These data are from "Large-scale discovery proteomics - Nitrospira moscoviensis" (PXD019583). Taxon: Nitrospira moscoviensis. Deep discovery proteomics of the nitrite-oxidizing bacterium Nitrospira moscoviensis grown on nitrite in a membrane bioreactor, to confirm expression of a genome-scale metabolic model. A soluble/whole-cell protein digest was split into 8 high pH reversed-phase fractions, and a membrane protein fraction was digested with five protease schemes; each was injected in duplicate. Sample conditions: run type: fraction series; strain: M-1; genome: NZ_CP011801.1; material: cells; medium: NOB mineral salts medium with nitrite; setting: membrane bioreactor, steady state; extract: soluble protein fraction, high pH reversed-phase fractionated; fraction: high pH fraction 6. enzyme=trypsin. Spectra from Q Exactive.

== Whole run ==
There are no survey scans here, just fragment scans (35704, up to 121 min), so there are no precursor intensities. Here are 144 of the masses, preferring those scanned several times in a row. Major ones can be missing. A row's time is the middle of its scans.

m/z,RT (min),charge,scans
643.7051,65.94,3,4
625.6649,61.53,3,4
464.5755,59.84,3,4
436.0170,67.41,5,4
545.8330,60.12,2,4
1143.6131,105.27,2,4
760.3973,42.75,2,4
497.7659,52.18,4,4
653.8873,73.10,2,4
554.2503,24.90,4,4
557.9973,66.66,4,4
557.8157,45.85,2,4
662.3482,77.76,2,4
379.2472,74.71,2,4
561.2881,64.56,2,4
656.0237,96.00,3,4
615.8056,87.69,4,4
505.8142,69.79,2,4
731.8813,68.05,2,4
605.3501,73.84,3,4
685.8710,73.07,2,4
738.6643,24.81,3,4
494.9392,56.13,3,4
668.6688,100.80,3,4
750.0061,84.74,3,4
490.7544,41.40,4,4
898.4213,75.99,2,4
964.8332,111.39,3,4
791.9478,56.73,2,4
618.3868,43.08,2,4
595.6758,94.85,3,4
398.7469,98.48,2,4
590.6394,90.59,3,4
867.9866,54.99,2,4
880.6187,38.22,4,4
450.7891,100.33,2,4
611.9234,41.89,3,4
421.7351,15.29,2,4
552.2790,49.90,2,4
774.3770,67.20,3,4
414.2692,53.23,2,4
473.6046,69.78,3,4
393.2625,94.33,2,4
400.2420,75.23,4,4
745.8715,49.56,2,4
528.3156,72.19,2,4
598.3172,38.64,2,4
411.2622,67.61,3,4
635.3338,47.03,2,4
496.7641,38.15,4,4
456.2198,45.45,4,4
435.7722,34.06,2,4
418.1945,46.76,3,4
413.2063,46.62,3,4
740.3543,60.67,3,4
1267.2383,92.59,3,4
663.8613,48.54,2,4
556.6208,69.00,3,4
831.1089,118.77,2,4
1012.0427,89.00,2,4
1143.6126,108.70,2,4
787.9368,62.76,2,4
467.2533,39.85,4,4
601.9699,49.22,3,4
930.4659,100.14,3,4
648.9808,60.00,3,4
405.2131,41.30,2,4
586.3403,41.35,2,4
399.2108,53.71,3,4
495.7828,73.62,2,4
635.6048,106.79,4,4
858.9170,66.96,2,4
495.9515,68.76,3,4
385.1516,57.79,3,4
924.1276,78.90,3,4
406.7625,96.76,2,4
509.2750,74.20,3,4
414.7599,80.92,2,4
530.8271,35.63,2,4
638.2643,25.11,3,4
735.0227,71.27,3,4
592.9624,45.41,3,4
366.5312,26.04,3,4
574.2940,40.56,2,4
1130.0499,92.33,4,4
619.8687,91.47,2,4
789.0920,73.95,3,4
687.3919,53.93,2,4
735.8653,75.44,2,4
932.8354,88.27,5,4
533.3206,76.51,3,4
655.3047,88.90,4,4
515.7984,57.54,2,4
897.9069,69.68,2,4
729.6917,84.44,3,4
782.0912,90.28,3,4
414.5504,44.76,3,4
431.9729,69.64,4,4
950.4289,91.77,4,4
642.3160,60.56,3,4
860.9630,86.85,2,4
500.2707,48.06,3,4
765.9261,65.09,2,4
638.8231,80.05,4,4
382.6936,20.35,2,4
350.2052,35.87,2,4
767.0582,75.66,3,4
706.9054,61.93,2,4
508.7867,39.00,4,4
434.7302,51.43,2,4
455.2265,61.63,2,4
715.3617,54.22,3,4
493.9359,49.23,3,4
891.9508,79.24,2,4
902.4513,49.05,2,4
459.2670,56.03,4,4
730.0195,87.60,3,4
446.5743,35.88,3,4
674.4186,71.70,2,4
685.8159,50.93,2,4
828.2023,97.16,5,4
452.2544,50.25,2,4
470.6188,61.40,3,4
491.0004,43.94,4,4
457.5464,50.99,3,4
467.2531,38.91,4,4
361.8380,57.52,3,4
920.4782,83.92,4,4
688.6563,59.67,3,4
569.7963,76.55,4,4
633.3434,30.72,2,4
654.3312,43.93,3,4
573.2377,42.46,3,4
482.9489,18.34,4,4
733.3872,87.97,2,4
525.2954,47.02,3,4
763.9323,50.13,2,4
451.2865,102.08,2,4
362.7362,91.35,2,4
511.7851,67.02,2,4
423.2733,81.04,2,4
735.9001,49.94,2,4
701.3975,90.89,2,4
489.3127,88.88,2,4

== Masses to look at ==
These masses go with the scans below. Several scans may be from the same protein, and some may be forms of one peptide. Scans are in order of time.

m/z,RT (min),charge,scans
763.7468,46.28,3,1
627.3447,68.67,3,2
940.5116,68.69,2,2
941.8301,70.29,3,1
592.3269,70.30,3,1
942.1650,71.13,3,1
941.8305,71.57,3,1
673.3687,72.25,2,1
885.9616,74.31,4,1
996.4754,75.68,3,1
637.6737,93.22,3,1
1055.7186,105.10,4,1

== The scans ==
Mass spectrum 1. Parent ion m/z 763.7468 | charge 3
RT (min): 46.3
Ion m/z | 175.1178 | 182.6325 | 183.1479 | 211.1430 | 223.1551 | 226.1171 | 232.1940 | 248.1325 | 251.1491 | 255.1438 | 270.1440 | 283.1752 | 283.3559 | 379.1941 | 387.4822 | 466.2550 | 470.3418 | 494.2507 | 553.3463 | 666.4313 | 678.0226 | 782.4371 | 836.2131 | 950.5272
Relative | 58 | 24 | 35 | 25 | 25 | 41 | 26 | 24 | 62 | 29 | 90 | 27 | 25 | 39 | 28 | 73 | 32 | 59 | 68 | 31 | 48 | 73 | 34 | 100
Matches: no confident match

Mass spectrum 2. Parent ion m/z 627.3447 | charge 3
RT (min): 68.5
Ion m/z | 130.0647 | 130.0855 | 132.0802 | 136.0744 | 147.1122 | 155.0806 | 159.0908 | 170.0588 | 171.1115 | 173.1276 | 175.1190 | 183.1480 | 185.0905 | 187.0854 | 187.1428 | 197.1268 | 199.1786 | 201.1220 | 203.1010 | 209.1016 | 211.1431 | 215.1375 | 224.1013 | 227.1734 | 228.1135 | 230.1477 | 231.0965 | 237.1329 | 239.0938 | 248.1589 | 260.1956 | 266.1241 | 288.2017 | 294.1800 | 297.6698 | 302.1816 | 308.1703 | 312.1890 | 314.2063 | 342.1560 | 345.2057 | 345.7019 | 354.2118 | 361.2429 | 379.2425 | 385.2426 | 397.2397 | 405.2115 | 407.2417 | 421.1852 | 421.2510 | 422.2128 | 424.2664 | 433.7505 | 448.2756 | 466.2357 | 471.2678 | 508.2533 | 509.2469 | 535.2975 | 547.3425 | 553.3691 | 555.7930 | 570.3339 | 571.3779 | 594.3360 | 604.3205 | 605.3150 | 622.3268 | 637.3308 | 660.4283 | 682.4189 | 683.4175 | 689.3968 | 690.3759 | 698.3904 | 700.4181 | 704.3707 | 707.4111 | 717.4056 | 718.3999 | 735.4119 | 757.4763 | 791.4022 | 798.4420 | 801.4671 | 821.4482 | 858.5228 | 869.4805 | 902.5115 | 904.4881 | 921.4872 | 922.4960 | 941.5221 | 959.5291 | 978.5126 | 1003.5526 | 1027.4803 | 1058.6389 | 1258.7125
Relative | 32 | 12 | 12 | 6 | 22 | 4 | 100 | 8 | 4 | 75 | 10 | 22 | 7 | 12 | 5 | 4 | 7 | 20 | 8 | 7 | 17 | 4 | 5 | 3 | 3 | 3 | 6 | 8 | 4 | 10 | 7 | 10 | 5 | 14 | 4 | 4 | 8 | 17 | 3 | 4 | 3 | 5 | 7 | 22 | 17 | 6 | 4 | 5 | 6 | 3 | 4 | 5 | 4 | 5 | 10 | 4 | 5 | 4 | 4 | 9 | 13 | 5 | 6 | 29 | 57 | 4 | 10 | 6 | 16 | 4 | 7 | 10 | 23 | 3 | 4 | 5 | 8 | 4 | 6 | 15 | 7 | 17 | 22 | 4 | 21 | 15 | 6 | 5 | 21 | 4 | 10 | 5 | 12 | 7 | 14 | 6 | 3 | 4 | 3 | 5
Matches:
1. LGVHQSLWGTTEPLTLK (confidence 0.99)
Marked peaks: 147.1122 -> y1, 260.1956 -> y2, 361.2429 -> y3, 571.3779 -> y5, 700.4181 -> y6, 801.4671 -> y7, 902.5115 -> y8, 959.5291 -> y9, 1258.7125 -> y11, 171.1115 -> b2, 407.2417 -> b4, 535.2975 -> b5, 622.3268 -> b6, 735.4119 -> b7, 921.4872 -> b8, 978.5126 -> b9, 130.0855 -> y1-NH3, 553.3691 -> y5-H2O, 682.4189 -> y6-H2O, 941.5221 -> y9-H2O, 471.2678 -> y9-H2O 2+, 604.3205 -> b6-H2O, 717.4056 -> b7-H2O, 379.2425 -> a4, 594.3360 -> a6, 707.4111 -> a7, 294.1800 -> internal PLT-H2O, 312.1890 -> internal PLT, 422.2128 -> internal GVHQ, 466.2357 -> internal HQSL, 159.0908 -> imm. W
Another precursor seems to contribute: SLIAVHAETVTPIVSLTK, charge 3, m/z 627.03; its peaks: 201.1220 -> b2, 248.1589 -> y2, 314.2063 -> b3, 385.2426 -> b4, 448.2756 -> y4, 547.3425 -> y5, 660.4283 -> y6, 757.4763 -> y7, 821.4482 -> b8, 858.5228 -> y8, 922.4960 -> b9, 1058.6389 -> y10

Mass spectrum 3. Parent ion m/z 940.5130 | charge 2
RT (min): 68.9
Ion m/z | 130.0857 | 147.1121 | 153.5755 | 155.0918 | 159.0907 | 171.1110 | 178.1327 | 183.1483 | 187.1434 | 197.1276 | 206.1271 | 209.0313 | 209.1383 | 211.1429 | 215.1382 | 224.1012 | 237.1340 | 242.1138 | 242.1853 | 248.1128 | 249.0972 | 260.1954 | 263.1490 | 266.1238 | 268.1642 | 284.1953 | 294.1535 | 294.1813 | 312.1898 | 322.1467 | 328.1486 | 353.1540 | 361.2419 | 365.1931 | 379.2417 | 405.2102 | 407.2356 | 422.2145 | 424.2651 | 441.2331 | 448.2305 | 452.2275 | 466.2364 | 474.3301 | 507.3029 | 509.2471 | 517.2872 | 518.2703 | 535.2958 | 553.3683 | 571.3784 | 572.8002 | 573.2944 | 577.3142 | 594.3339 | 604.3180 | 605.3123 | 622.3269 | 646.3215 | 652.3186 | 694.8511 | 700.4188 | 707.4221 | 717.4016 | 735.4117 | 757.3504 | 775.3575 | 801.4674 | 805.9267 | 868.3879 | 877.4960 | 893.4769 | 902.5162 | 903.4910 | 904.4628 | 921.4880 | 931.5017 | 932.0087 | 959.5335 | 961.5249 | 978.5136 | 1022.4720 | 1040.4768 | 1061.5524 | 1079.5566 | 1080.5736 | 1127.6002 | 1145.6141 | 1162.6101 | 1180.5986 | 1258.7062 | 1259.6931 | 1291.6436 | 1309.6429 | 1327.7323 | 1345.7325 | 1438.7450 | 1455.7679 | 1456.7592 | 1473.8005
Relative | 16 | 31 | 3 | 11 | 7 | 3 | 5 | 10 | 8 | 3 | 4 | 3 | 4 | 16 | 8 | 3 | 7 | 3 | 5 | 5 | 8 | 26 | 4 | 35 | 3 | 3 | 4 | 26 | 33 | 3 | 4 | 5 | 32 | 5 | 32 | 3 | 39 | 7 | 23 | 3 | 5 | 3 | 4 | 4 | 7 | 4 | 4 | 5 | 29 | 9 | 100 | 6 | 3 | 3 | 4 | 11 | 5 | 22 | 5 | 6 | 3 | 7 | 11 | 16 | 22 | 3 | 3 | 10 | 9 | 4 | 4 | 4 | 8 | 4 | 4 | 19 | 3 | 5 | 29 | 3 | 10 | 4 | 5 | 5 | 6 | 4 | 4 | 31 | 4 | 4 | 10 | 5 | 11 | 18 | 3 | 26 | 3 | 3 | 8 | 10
Same neutral mass as scan 2, in a different charge state and at about the same time. Recurring here: that scan's y2, y3, y5, y6, y7, y8, y9 and y11.
Matches:
1. LGVHQSLWGTTEPLTLK (confidence 0.99)
Marked peaks: 147.1121 -> y1, 260.1954 -> y2, 361.2419 -> y3, 474.3301 -> y4, 571.3784 -> y5, 700.4188 -> y6, 801.4674 -> y7, 902.5162 -> y8, 959.5335 -> y9, 1145.6141 -> y10, 1258.7062 -> y11, 1345.7325 -> y12, 1473.8005 -> y13, 805.9267 -> y14 2+, 171.1110 -> b2, 407.2356 -> b4, 535.2958 -> b5, 622.3269 -> b6, 735.4117 -> b7, 921.4880 -> b8, 978.5136 -> b9, 1079.5566 -> b10, 1180.5986 -> b11, 1309.6429 -> b12, 130.0857 -> y1-NH3, 553.3683 -> y5-H2O, 1127.6002 -> y10-H2O, 1327.7323 -> y12-H2O, 1455.7679 -> y13-H2O, 1456.7592 -> y13-NH3, 517.2872 -> b5-H2O, 518.2703 -> b5-NH3, 604.3180 -> b6-H2O, 717.4016 -> b7-H2O, 904.4628 -> b8-NH3, 1061.5524 -> b10-H2O, 1291.6436 -> b12-H2O, 646.3215 -> b12-H2O 2+, 694.8511 -> b13-H2O 2+, 242.1853 -> a3, 379.2417 -> a4, 507.3029 -> a5, 594.3339 -> a6, 931.5017 -> p-H2O 2+, 932.0087 -> p-NH3 2+, 183.1483 -> internal PL-CO, 187.1434 -> internal LT-CO, 197.1276 -> internal LT-H2O, 209.1383 -> internal VH-CO, 211.1429 -> internal PL, 215.1382 -> internal LT, 237.1340 -> internal VH, 266.1238 -> internal HQ, 294.1535 -> internal GVH, 294.1813 -> internal PLT-H2O, 312.1898 -> internal PLT, 328.1486 -> internal TEP, 353.1540 -> internal HQS, 365.1931 -> internal VHQ, 422.2145 -> internal GVHQ, 441.2331 -> internal TEPL, 466.2364 -> internal HQSL, 159.0907 -> imm. W

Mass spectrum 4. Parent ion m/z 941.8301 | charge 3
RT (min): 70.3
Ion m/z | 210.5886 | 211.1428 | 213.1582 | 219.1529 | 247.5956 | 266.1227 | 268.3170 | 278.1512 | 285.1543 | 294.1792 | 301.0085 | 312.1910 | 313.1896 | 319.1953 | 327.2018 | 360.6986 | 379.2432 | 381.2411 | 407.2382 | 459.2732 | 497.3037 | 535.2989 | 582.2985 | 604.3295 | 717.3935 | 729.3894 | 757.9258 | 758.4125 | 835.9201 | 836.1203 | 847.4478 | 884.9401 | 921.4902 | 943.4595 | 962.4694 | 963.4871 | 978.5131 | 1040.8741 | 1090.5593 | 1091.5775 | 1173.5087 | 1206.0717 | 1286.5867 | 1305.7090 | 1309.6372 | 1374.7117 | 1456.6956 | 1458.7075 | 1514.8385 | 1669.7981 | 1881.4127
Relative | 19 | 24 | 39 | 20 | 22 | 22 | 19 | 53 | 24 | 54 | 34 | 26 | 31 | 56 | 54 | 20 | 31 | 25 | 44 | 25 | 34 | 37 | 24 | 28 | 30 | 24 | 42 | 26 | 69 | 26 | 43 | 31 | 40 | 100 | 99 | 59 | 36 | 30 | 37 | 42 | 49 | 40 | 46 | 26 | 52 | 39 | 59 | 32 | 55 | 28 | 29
Relative to scan 2, the neutral mass is about 943.46 Da heavier. Shared peaks include that scan's b4, b5, b8 and b9. Moved by the same mass: scan 2's y1 to 1090.5593 (y11 here), y5 to 1514.8385 (y15 here).
Matches:
1. LGVHQSLWGTTEPLTLKN[+0.9840]GSVGEVTAK (confidence 0.90)
Marked peaks: 319.1953 -> y3, 604.3295 -> y6, 847.4478 -> y9, 962.4694 -> y10, 1090.5593 -> y11, 1514.8385 -> y15, 757.9258 -> y15 2+, 407.2382 -> b4, 535.2989 -> b5, 921.4902 -> b8, 978.5131 -> b9, 1309.6372 -> b12, 717.3935 -> b7-H2O, 582.2985 -> b11-NH3 2+, 379.2432 -> a4, 294.1792 -> internal PLT-H2O, 312.1910 -> internal PLT

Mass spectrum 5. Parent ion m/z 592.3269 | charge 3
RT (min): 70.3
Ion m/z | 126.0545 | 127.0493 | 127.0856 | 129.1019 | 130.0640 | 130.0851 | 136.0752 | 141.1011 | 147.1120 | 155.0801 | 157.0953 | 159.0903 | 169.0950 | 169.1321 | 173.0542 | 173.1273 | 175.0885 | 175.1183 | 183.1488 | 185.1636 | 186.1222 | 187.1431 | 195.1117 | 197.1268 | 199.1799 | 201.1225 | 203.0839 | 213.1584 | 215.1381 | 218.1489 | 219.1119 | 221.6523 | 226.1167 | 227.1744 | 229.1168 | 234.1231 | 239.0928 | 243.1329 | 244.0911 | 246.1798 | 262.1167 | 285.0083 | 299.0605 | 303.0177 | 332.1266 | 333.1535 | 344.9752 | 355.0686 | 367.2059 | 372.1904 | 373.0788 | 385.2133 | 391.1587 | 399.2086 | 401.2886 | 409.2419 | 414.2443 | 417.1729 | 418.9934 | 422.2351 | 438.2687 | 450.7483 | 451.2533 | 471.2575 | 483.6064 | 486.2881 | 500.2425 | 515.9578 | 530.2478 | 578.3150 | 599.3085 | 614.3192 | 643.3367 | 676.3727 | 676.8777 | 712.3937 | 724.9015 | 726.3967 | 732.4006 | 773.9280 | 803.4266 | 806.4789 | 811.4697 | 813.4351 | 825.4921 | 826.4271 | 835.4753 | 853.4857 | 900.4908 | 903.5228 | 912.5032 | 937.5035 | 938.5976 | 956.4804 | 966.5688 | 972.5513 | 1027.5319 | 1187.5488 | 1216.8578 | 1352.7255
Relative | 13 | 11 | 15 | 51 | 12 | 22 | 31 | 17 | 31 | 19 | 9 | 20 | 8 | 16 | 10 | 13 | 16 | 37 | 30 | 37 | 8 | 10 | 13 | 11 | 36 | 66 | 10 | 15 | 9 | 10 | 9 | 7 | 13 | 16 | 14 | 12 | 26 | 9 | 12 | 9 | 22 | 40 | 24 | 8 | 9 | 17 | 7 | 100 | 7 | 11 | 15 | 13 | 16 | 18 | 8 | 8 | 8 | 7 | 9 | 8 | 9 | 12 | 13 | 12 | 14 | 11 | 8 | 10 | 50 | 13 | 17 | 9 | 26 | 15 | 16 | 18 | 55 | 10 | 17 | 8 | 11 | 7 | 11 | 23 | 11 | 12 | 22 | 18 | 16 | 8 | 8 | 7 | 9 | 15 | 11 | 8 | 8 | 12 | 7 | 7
Matches:
1. DLPPPVKDVGLIMSHR with an M+1 precursor (confidence 0.99)
Marked peaks: 175.1183 -> y1, 399.2086 -> y3, 530.2478 -> y4, 643.3367 -> y5, 813.4351 -> y7, 912.5032 -> y8, 1027.5319 -> y9, 578.3150 -> y10 2+, 676.3727 -> y12 2+, 724.9015 -> y13 2+, 483.6064 -> y13 3+, 515.9578 -> y14 3+, 229.1168 -> b2, 201.1225 -> a2, 676.8777 -> y12 2+ M+1

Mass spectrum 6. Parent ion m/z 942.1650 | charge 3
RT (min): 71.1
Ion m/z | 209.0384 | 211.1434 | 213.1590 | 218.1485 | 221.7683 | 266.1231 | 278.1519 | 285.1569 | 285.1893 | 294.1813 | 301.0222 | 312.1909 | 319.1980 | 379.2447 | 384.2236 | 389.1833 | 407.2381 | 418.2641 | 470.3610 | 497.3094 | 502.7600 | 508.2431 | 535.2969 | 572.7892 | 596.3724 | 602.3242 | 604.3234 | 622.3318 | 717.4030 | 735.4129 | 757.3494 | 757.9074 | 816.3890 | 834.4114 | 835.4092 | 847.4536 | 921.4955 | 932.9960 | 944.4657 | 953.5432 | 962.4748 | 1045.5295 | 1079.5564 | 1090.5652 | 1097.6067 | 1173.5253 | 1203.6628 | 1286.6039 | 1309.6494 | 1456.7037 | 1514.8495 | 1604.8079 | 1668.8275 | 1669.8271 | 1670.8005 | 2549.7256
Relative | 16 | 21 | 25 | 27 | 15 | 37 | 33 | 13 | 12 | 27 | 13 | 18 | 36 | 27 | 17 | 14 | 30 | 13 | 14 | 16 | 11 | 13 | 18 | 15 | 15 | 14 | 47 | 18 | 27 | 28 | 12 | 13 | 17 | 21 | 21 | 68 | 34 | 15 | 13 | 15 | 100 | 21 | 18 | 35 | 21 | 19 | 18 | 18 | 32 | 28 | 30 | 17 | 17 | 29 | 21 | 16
Matches:
1. LGVHQSLWGTTEPLTLKN[+0.9840]GSVGEVTAK with an M+1 precursor (confidence 0.90)
Marked peaks: 218.1485 -> y2, 319.1980 -> y3, 418.2641 -> y4, 604.3234 -> y6, 847.4536 -> y9, 962.4748 -> y10, 1090.5652 -> y11, 1203.6628 -> y12, 602.3242 -> y12 2+, 1514.8495 -> y15, 407.2381 -> b4, 535.2969 -> b5, 622.3318 -> b6, 735.4129 -> b7, 921.4955 -> b8, 1079.5564 -> b10, 1309.6494 -> b12, 944.4657 -> y10-H2O, 717.4030 -> b7-H2O, 379.2447 -> a4, 211.1434 -> internal PL, 266.1231 -> internal HQ, 294.1813 -> internal PLT-H2O, 312.1909 -> internal PLT

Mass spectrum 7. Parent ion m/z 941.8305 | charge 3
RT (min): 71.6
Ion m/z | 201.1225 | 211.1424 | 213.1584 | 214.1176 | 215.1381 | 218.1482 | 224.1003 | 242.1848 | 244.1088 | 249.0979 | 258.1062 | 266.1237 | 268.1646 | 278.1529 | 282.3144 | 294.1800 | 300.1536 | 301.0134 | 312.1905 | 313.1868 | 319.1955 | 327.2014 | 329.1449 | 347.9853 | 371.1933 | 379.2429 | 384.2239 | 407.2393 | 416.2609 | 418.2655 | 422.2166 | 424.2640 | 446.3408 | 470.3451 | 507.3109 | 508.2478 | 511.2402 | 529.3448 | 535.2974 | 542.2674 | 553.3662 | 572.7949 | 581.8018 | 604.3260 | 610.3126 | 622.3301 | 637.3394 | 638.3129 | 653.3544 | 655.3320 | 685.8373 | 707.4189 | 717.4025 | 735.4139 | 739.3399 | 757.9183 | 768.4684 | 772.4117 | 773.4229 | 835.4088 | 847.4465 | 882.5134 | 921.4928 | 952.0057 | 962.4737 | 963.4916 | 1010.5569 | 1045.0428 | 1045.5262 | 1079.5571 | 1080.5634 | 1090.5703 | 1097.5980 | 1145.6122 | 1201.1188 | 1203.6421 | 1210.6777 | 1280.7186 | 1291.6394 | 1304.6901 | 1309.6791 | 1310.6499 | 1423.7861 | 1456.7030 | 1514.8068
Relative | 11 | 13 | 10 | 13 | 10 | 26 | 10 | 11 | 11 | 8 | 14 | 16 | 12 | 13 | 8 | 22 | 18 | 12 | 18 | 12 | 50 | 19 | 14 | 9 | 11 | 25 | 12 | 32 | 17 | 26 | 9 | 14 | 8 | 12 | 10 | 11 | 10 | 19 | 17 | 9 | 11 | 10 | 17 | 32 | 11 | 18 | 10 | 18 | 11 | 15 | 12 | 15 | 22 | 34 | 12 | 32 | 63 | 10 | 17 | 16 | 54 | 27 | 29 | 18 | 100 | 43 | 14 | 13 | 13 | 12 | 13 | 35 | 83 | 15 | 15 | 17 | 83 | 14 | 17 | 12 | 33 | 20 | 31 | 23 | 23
The same precursor as scan 4. The peaks in common include scan 4's b5, b8, y3, y6, y9, y10, y11 and y15 2+.
Matches:
1. LGVHQSLWGTTEPLTLKN[+0.9840]GSVGEVTAK (confidence 0.99)
Marked peaks: 218.1482 -> y2, 319.1955 -> y3, 418.2655 -> y4, 604.3260 -> y6, 847.4465 -> y9, 962.4737 -> y10, 1090.5703 -> y11, 1203.6421 -> y12, 1304.6901 -> y13, 757.9183 -> y15 2+, 952.0057 -> y19 2+, 1045.0428 -> y20 2+, 407.2393 -> b4, 535.2974 -> b5, 622.3301 -> b6, 735.4139 -> b7, 921.4928 -> b8, 1079.5571 -> b10, 655.3320 -> b12 2+, 201.1225 -> y2-NH3, 772.4117 -> y8-H2O, 717.4025 -> b7-H2O, 581.8018 -> b11-H2O 2+, 1291.6394 -> b12-H2O, 242.1848 -> a3, 379.2429 -> a4, 707.4189 -> a7, 294.1800 -> internal PLT-H2O, 312.1905 -> internal PLT, 422.2166 -> internal GVHQ, 553.3662 -> internal PLTLK, 1080.5634 -> b10 M+1

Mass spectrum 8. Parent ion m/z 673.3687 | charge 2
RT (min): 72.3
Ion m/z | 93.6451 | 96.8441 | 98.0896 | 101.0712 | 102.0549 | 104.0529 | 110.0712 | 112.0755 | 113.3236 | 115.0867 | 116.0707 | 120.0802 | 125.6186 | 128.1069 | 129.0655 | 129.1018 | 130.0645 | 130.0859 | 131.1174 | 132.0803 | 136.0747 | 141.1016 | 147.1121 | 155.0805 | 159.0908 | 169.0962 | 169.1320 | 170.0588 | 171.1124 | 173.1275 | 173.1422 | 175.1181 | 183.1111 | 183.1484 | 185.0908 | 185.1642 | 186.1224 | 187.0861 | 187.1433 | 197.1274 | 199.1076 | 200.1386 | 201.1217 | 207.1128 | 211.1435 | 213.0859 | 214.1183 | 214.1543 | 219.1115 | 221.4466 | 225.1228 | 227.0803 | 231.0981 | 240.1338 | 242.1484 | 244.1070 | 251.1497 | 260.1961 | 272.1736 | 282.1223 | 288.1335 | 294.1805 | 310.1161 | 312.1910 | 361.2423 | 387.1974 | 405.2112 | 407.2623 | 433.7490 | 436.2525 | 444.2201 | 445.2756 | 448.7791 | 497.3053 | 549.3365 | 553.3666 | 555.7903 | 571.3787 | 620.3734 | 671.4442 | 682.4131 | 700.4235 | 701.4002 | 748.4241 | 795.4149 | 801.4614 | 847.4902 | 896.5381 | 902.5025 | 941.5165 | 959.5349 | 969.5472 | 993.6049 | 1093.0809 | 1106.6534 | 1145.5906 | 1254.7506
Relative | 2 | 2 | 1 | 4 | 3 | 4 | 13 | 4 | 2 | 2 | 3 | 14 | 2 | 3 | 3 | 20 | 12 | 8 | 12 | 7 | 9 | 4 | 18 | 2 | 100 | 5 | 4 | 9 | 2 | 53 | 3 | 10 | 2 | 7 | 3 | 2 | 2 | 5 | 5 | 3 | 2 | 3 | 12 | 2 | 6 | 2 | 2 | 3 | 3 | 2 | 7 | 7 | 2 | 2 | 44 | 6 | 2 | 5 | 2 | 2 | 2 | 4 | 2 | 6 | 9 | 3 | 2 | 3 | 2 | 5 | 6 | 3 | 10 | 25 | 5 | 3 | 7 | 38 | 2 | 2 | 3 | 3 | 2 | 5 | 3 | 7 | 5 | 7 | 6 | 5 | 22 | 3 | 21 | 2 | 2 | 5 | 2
Compared with scan 3, this peptide measures about 534.29 Da lighter. Recurring here: that scan's y1, y2, y3, y5, y6, y7, y8 and y9. Moved by the same mass: that scan's b7 to 201.1217 (b2 here), b8 to 387.1974 (b3 here), b9 to 444.2201 (b4 here).
Matches:
1. SLWGTTEPLTLK (confidence 0.99)
Marked peaks: 147.1121 -> y1, 260.1961 -> y2, 361.2423 -> y3, 571.3787 -> y5, 700.4235 -> y6, 801.4614 -> y7, 902.5025 -> y8, 959.5349 -> y9, 201.1217 -> b2, 387.1974 -> b3, 444.2201 -> b4, 129.1018 -> y1-H2O, 130.0859 -> y1-NH3, 553.3666 -> y5-H2O, 682.4131 -> y6-H2O, 941.5165 -> y9-H2O, 183.1111 -> b2-H2O, 173.1275 -> a2, 183.1484 -> internal PL-CO, 211.1435 -> internal PL, 213.0859 -> internal TE-H2O, 231.0981 -> internal TE, 244.1070 -> internal WG, 294.1805 -> internal PLT-H2O, 312.1910 -> internal PLT, 102.0549 -> imm. E, 159.0908 -> imm. W

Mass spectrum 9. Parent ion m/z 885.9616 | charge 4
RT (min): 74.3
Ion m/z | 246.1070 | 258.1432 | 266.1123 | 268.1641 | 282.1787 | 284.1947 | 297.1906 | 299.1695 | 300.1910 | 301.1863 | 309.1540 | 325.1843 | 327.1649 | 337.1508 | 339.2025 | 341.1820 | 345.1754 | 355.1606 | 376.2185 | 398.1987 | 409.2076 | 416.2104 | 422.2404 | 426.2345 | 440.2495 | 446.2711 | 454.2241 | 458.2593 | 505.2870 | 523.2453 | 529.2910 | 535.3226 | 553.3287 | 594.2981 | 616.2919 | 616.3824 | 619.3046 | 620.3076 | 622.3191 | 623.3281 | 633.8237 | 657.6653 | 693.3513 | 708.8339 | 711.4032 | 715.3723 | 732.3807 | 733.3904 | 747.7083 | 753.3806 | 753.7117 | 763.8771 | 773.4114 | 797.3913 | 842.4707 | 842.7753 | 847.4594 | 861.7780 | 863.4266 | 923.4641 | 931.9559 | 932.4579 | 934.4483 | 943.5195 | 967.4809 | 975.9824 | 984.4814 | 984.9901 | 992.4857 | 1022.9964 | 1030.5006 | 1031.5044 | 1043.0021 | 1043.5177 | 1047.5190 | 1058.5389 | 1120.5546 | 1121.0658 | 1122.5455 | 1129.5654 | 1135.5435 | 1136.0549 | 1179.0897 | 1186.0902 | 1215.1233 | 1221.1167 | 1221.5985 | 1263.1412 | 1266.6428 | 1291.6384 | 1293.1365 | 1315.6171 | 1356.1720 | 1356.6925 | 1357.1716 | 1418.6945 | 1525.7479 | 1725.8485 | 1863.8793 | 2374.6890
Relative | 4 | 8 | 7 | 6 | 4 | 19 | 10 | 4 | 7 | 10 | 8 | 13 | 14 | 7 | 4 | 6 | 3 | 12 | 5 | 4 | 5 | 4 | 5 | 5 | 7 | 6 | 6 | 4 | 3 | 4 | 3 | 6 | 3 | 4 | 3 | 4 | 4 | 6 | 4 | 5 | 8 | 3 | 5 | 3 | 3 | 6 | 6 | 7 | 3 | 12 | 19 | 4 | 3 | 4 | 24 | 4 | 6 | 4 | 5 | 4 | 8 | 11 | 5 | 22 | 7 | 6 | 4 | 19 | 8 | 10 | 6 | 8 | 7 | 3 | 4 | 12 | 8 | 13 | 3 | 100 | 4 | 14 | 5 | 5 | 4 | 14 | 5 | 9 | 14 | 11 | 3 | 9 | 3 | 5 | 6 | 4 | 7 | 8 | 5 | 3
Matches:
1. LLTGSVASVEGPAVPVQAHSLC[+57.0215]VHADTPEAVSLAR with an M+2 precursor (confidence 0.99)
Marked peaks: 446.2711 -> y4, 616.3824 -> y6, 842.4707 -> y8, 943.5195 -> y9, 1058.5389 -> y10, 1129.5654 -> y11, 1266.6428 -> y12, 633.8237 -> y12 2+, 1525.7479 -> y14, 1725.8485 -> y16, 863.4266 -> y16 2+, 931.9559 -> y17 2+, 967.4809 -> y18 2+, 1031.5044 -> y19 2+, 753.3806 -> y21 3+, 1179.0897 -> y22 2+, 1263.1412 -> y24 2+, 1291.6384 -> y25 2+, 1356.1720 -> y26 2+, 1022.9964 -> y19-NH3 2+, 1120.5546 -> y21-H2O 2+, 1121.0658 -> y21-NH3 2+, 553.3287 -> b6-H2O, 711.4032 -> b8-H2O, 246.1070 -> internal TGS, 258.1432 -> internal SVA, 268.1641 -> internal PAV, 282.1787 -> internal VSL-H2O, 299.1695 -> internal VQA, 300.1910 -> internal VSL, 325.1843 -> internal PVQ, 345.1754 -> internal TGSV, 355.1606 -> internal EGPA, 620.3076 -> internal PVQAHS, 753.7117 -> y21 3+ M+1, 932.4579 -> y17 2+ M+1

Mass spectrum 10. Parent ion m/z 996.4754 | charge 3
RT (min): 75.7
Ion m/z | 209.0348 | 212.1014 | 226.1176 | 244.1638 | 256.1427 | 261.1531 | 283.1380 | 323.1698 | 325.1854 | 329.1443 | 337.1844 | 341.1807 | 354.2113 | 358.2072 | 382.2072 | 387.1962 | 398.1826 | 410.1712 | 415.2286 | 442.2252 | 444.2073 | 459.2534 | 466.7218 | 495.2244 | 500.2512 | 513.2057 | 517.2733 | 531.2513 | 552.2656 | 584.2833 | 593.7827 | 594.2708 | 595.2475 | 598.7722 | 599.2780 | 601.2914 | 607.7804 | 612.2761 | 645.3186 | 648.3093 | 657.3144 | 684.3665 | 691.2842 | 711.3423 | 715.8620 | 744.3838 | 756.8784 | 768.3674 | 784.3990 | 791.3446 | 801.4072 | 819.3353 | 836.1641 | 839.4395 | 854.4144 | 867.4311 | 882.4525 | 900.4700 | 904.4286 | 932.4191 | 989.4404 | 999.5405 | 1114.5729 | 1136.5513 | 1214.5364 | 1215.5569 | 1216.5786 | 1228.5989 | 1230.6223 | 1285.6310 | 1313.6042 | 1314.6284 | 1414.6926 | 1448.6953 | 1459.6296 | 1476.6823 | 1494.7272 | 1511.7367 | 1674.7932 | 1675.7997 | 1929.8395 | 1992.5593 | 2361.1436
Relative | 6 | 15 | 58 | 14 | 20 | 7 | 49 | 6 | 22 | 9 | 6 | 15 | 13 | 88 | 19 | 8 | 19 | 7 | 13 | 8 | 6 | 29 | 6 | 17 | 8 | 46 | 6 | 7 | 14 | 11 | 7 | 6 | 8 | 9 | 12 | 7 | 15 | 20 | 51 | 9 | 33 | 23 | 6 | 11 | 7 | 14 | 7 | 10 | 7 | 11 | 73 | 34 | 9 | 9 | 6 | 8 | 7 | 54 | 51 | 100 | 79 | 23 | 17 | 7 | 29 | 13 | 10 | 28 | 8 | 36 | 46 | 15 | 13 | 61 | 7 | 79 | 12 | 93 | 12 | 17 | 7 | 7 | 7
Matches:
1. RTESGC[+57.0215]QIGPQVYPWNDVVGVGETPNK (confidence 0.99)
Marked peaks: 261.1531 -> y2, 358.2072 -> y3, 459.2534 -> y4, 645.3186 -> y6, 744.3838 -> y7, 801.4072 -> y8, 900.4700 -> y9, 999.5405 -> y10, 1114.5729 -> y11, 1228.5989 -> y12, 1414.6926 -> y13, 1511.7367 -> y14, 1674.7932 -> y15, 387.1962 -> b3, 531.2513 -> b5, 691.2842 -> b6, 819.3353 -> b7, 410.1712 -> b7 2+, 932.4191 -> b8, 466.7218 -> b8 2+, 989.4404 -> b9, 495.2244 -> b9 2+, 1214.5364 -> b11, 607.7804 -> b11 2+, 1313.6042 -> b12, 657.3144 -> b12 2+, 1476.6823 -> b13, 341.1807 -> y3-NH3, 442.2252 -> y4-NH3, 882.4525 -> y9-H2O, 1494.7272 -> y14-NH3, 598.7722 -> b11-H2O 2+, 648.3093 -> b12-H2O 2+, 791.3446 -> a7, 904.4286 -> a8, 1285.6310 -> a12, 1448.6953 -> a13, 212.1014 -> internal PN, 226.1176 -> internal PQ, 283.1380 -> internal GPQ, 325.1854 -> internal PQV, 329.1443 -> internal NDV, 382.2072 -> internal GPQV, 398.1826 -> internal PWN, 513.2057 -> internal PWND, 612.2761 -> internal PWNDV, 711.3423 -> internal PWNDVV, 599.2780 -> b11-H2O 2+ M+1, 1675.7997 -> y15 M+1

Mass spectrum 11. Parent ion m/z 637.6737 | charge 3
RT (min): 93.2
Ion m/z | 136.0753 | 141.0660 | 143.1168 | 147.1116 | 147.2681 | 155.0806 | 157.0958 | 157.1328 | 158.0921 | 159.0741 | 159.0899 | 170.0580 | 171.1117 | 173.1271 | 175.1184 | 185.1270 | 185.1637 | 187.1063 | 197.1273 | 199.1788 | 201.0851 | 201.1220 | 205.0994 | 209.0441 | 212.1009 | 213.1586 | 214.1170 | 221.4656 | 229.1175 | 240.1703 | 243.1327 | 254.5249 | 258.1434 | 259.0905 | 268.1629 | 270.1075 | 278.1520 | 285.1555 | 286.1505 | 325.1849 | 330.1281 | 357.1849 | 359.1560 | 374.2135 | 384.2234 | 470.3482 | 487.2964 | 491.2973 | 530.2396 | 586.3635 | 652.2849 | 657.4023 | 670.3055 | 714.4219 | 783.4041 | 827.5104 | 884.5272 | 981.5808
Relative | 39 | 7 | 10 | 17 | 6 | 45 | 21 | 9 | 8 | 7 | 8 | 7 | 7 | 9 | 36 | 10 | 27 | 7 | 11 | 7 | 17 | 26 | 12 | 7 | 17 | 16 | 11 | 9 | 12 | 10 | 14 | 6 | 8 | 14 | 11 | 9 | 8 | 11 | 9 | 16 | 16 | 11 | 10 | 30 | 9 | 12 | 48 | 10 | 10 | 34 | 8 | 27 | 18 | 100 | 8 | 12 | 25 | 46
Matches:
1. ASAEELESLPGIGAVLAQR (confidence 0.99)
Marked peaks: 175.1184 -> y1, 374.2135 -> y3, 487.2964 -> y4, 586.3635 -> y5, 657.4023 -> y6, 714.4219 -> y7, 827.5104 -> y8, 884.5272 -> y9, 981.5808 -> y10, 491.2973 -> y10 2+, 159.0741 -> b2, 359.1560 -> b4, 158.0921 -> y1-NH3, 286.1505 -> y2-NH3, 357.1849 -> y3-NH3, 141.0660 -> b2-H2O, 212.1009 -> b3-H2O, 143.1168 -> internal GI-CO, 155.0806 -> internal PG, 157.1328 -> internal LA-CO, 171.1117 -> internal GI, 173.1271 -> internal SL-CO, 185.1270 -> internal LA, 185.1637 -> internal VL-CO, 201.0851 -> internal AE, 201.1220 -> internal SL, 213.1586 -> internal VL, 243.1327 -> internal EL, 259.0905 -> internal EE, 268.1629 -> internal LPG, 325.1849 -> internal PGIG, 330.1281 -> internal AEE

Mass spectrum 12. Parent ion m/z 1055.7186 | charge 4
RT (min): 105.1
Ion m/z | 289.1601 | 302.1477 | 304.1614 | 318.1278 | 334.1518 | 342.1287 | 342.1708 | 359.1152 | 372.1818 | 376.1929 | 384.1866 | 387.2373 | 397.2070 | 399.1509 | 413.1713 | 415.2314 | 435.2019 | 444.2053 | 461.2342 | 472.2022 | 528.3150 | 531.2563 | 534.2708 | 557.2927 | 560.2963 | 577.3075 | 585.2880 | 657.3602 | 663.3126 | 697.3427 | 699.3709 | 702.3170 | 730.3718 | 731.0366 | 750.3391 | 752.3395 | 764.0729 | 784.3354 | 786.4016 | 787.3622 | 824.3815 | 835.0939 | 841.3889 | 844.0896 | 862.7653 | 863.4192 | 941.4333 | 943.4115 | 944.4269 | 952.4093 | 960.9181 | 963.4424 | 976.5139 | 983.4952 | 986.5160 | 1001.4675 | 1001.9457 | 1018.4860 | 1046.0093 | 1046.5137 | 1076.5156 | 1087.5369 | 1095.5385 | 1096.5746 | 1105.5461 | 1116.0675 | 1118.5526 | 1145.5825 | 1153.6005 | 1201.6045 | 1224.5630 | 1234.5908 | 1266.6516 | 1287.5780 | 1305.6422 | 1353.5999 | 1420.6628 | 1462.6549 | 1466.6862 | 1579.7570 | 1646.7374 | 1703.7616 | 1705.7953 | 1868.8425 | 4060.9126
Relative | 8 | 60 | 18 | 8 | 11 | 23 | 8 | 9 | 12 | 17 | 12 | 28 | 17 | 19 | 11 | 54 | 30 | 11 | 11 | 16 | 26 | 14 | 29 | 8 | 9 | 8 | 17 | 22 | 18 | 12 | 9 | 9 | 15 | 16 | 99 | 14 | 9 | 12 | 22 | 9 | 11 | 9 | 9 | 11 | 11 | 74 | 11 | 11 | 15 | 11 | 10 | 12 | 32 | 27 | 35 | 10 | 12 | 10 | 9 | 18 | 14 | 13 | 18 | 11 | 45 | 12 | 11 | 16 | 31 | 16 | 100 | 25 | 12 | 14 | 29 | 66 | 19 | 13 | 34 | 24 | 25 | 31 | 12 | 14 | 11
Matches:
1. NQSDGSSITNTVGHNGTYSVFWYGPEDAEEILSEVMER with an M+1 precursor (confidence 0.45)
2. NQSDGSSITNTVGHN[+0.9840]GTYSVFWYGPEDAEEILSEVMER (confidence 0.30)
3. NQSDGSSITN[+0.9840]TVGHNGTYSVFWYGPEDAEEILSEVMER (confidence 0.05)
4. N[+0.9840]QSDGSSITNTVGHNGTYSVFWYGPEDAEEILSEVMER (confidence 0.05)
5. another sequence or form (confidence 0.15)
Marked peaks (best match): 304.1614 -> y2, 435.2019 -> y3, 534.2708 -> y4, 663.3126 -> y5, 750.3391 -> y6, 863.4192 -> y7, 976.5139 -> y8, 1105.5461 -> y9, 1234.5908 -> y10, 1305.6422 -> y11, 1420.6628 -> y12, 1646.7374 -> y14, 1703.7616 -> y15, 960.9181 -> b19 2+, 1087.5369 -> y9-H2O, 702.3170 -> y12-NH3 2+, 952.4093 -> b19-NH3 2+, 1001.4675 -> b20-H2O 2+, 1001.9457 -> b20-NH3 2+, 302.1477 -> a3, 342.1287 -> internal PED, 399.1509 -> internal GPED

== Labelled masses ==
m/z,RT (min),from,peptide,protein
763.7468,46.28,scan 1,unknown,-
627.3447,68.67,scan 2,LGVHQSLWGTTEPLTLK,Lipoprotein (A0A0K2GAH5)
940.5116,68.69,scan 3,LGVHQSLWGTTEPLTLK,Lipoprotein (A0A0K2GAH5)
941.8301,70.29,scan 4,LGVHQSLWGTTEPLTLKN[+0.9840]GSVGEVTAK,Lipoprotein (A0A0K2GAH5)
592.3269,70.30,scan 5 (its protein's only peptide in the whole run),DLPPPVKDVGLIMSHR with an M+1 precursor,Putative Cytochrome c-type protein (A0A0K2GGJ9) (rests on one peptide)
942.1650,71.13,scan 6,LGVHQSLWGTTEPLTLKN[+0.9840]GSVGEVTAK with an M+1 precursor,Lipoprotein (A0A0K2GAH5)
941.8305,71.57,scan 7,LGVHQSLWGTTEPLTLKN[+0.9840]GSVGEVTAK,Lipoprotein (A0A0K2GAH5)
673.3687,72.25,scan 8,SLWGTTEPLTLK,Lipoprotein (A0A0K2GAH5)
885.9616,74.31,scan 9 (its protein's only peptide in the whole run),LLTGSVASVEGPAVPVQAHSLC[+57.0215]VHADTPEAVSLAR with an M+2 precursor,ybgL (rests on one peptide)
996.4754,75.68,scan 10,RTESGC[+57.0215]QIGPQVYPWNDVVGVGETPNK,Uncharacterized protein (A0A0K2G6Q0)
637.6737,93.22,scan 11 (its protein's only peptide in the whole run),ASAEELESLPGIGAVLAQR,Helix-hairpin-helix DNA-binding motif class 1 domain-containing protein (A0A0K2GB97) (rests on one peptide)
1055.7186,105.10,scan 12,NQSDGSSITNTVGHNGTYSVFWYGPEDAEEILSEVMER with an M+1 precursor (uncertain),Lipoprotein (A0A0K2GAH5)

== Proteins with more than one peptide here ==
- Scans 2, 3, 4, 6, 7, 8 and 12: 4 peptides of Lipoprotein (NITMOv2_1176, A0A0K2GAH5). These scans cover residues 65-91 and 151-188 of its 207 residues.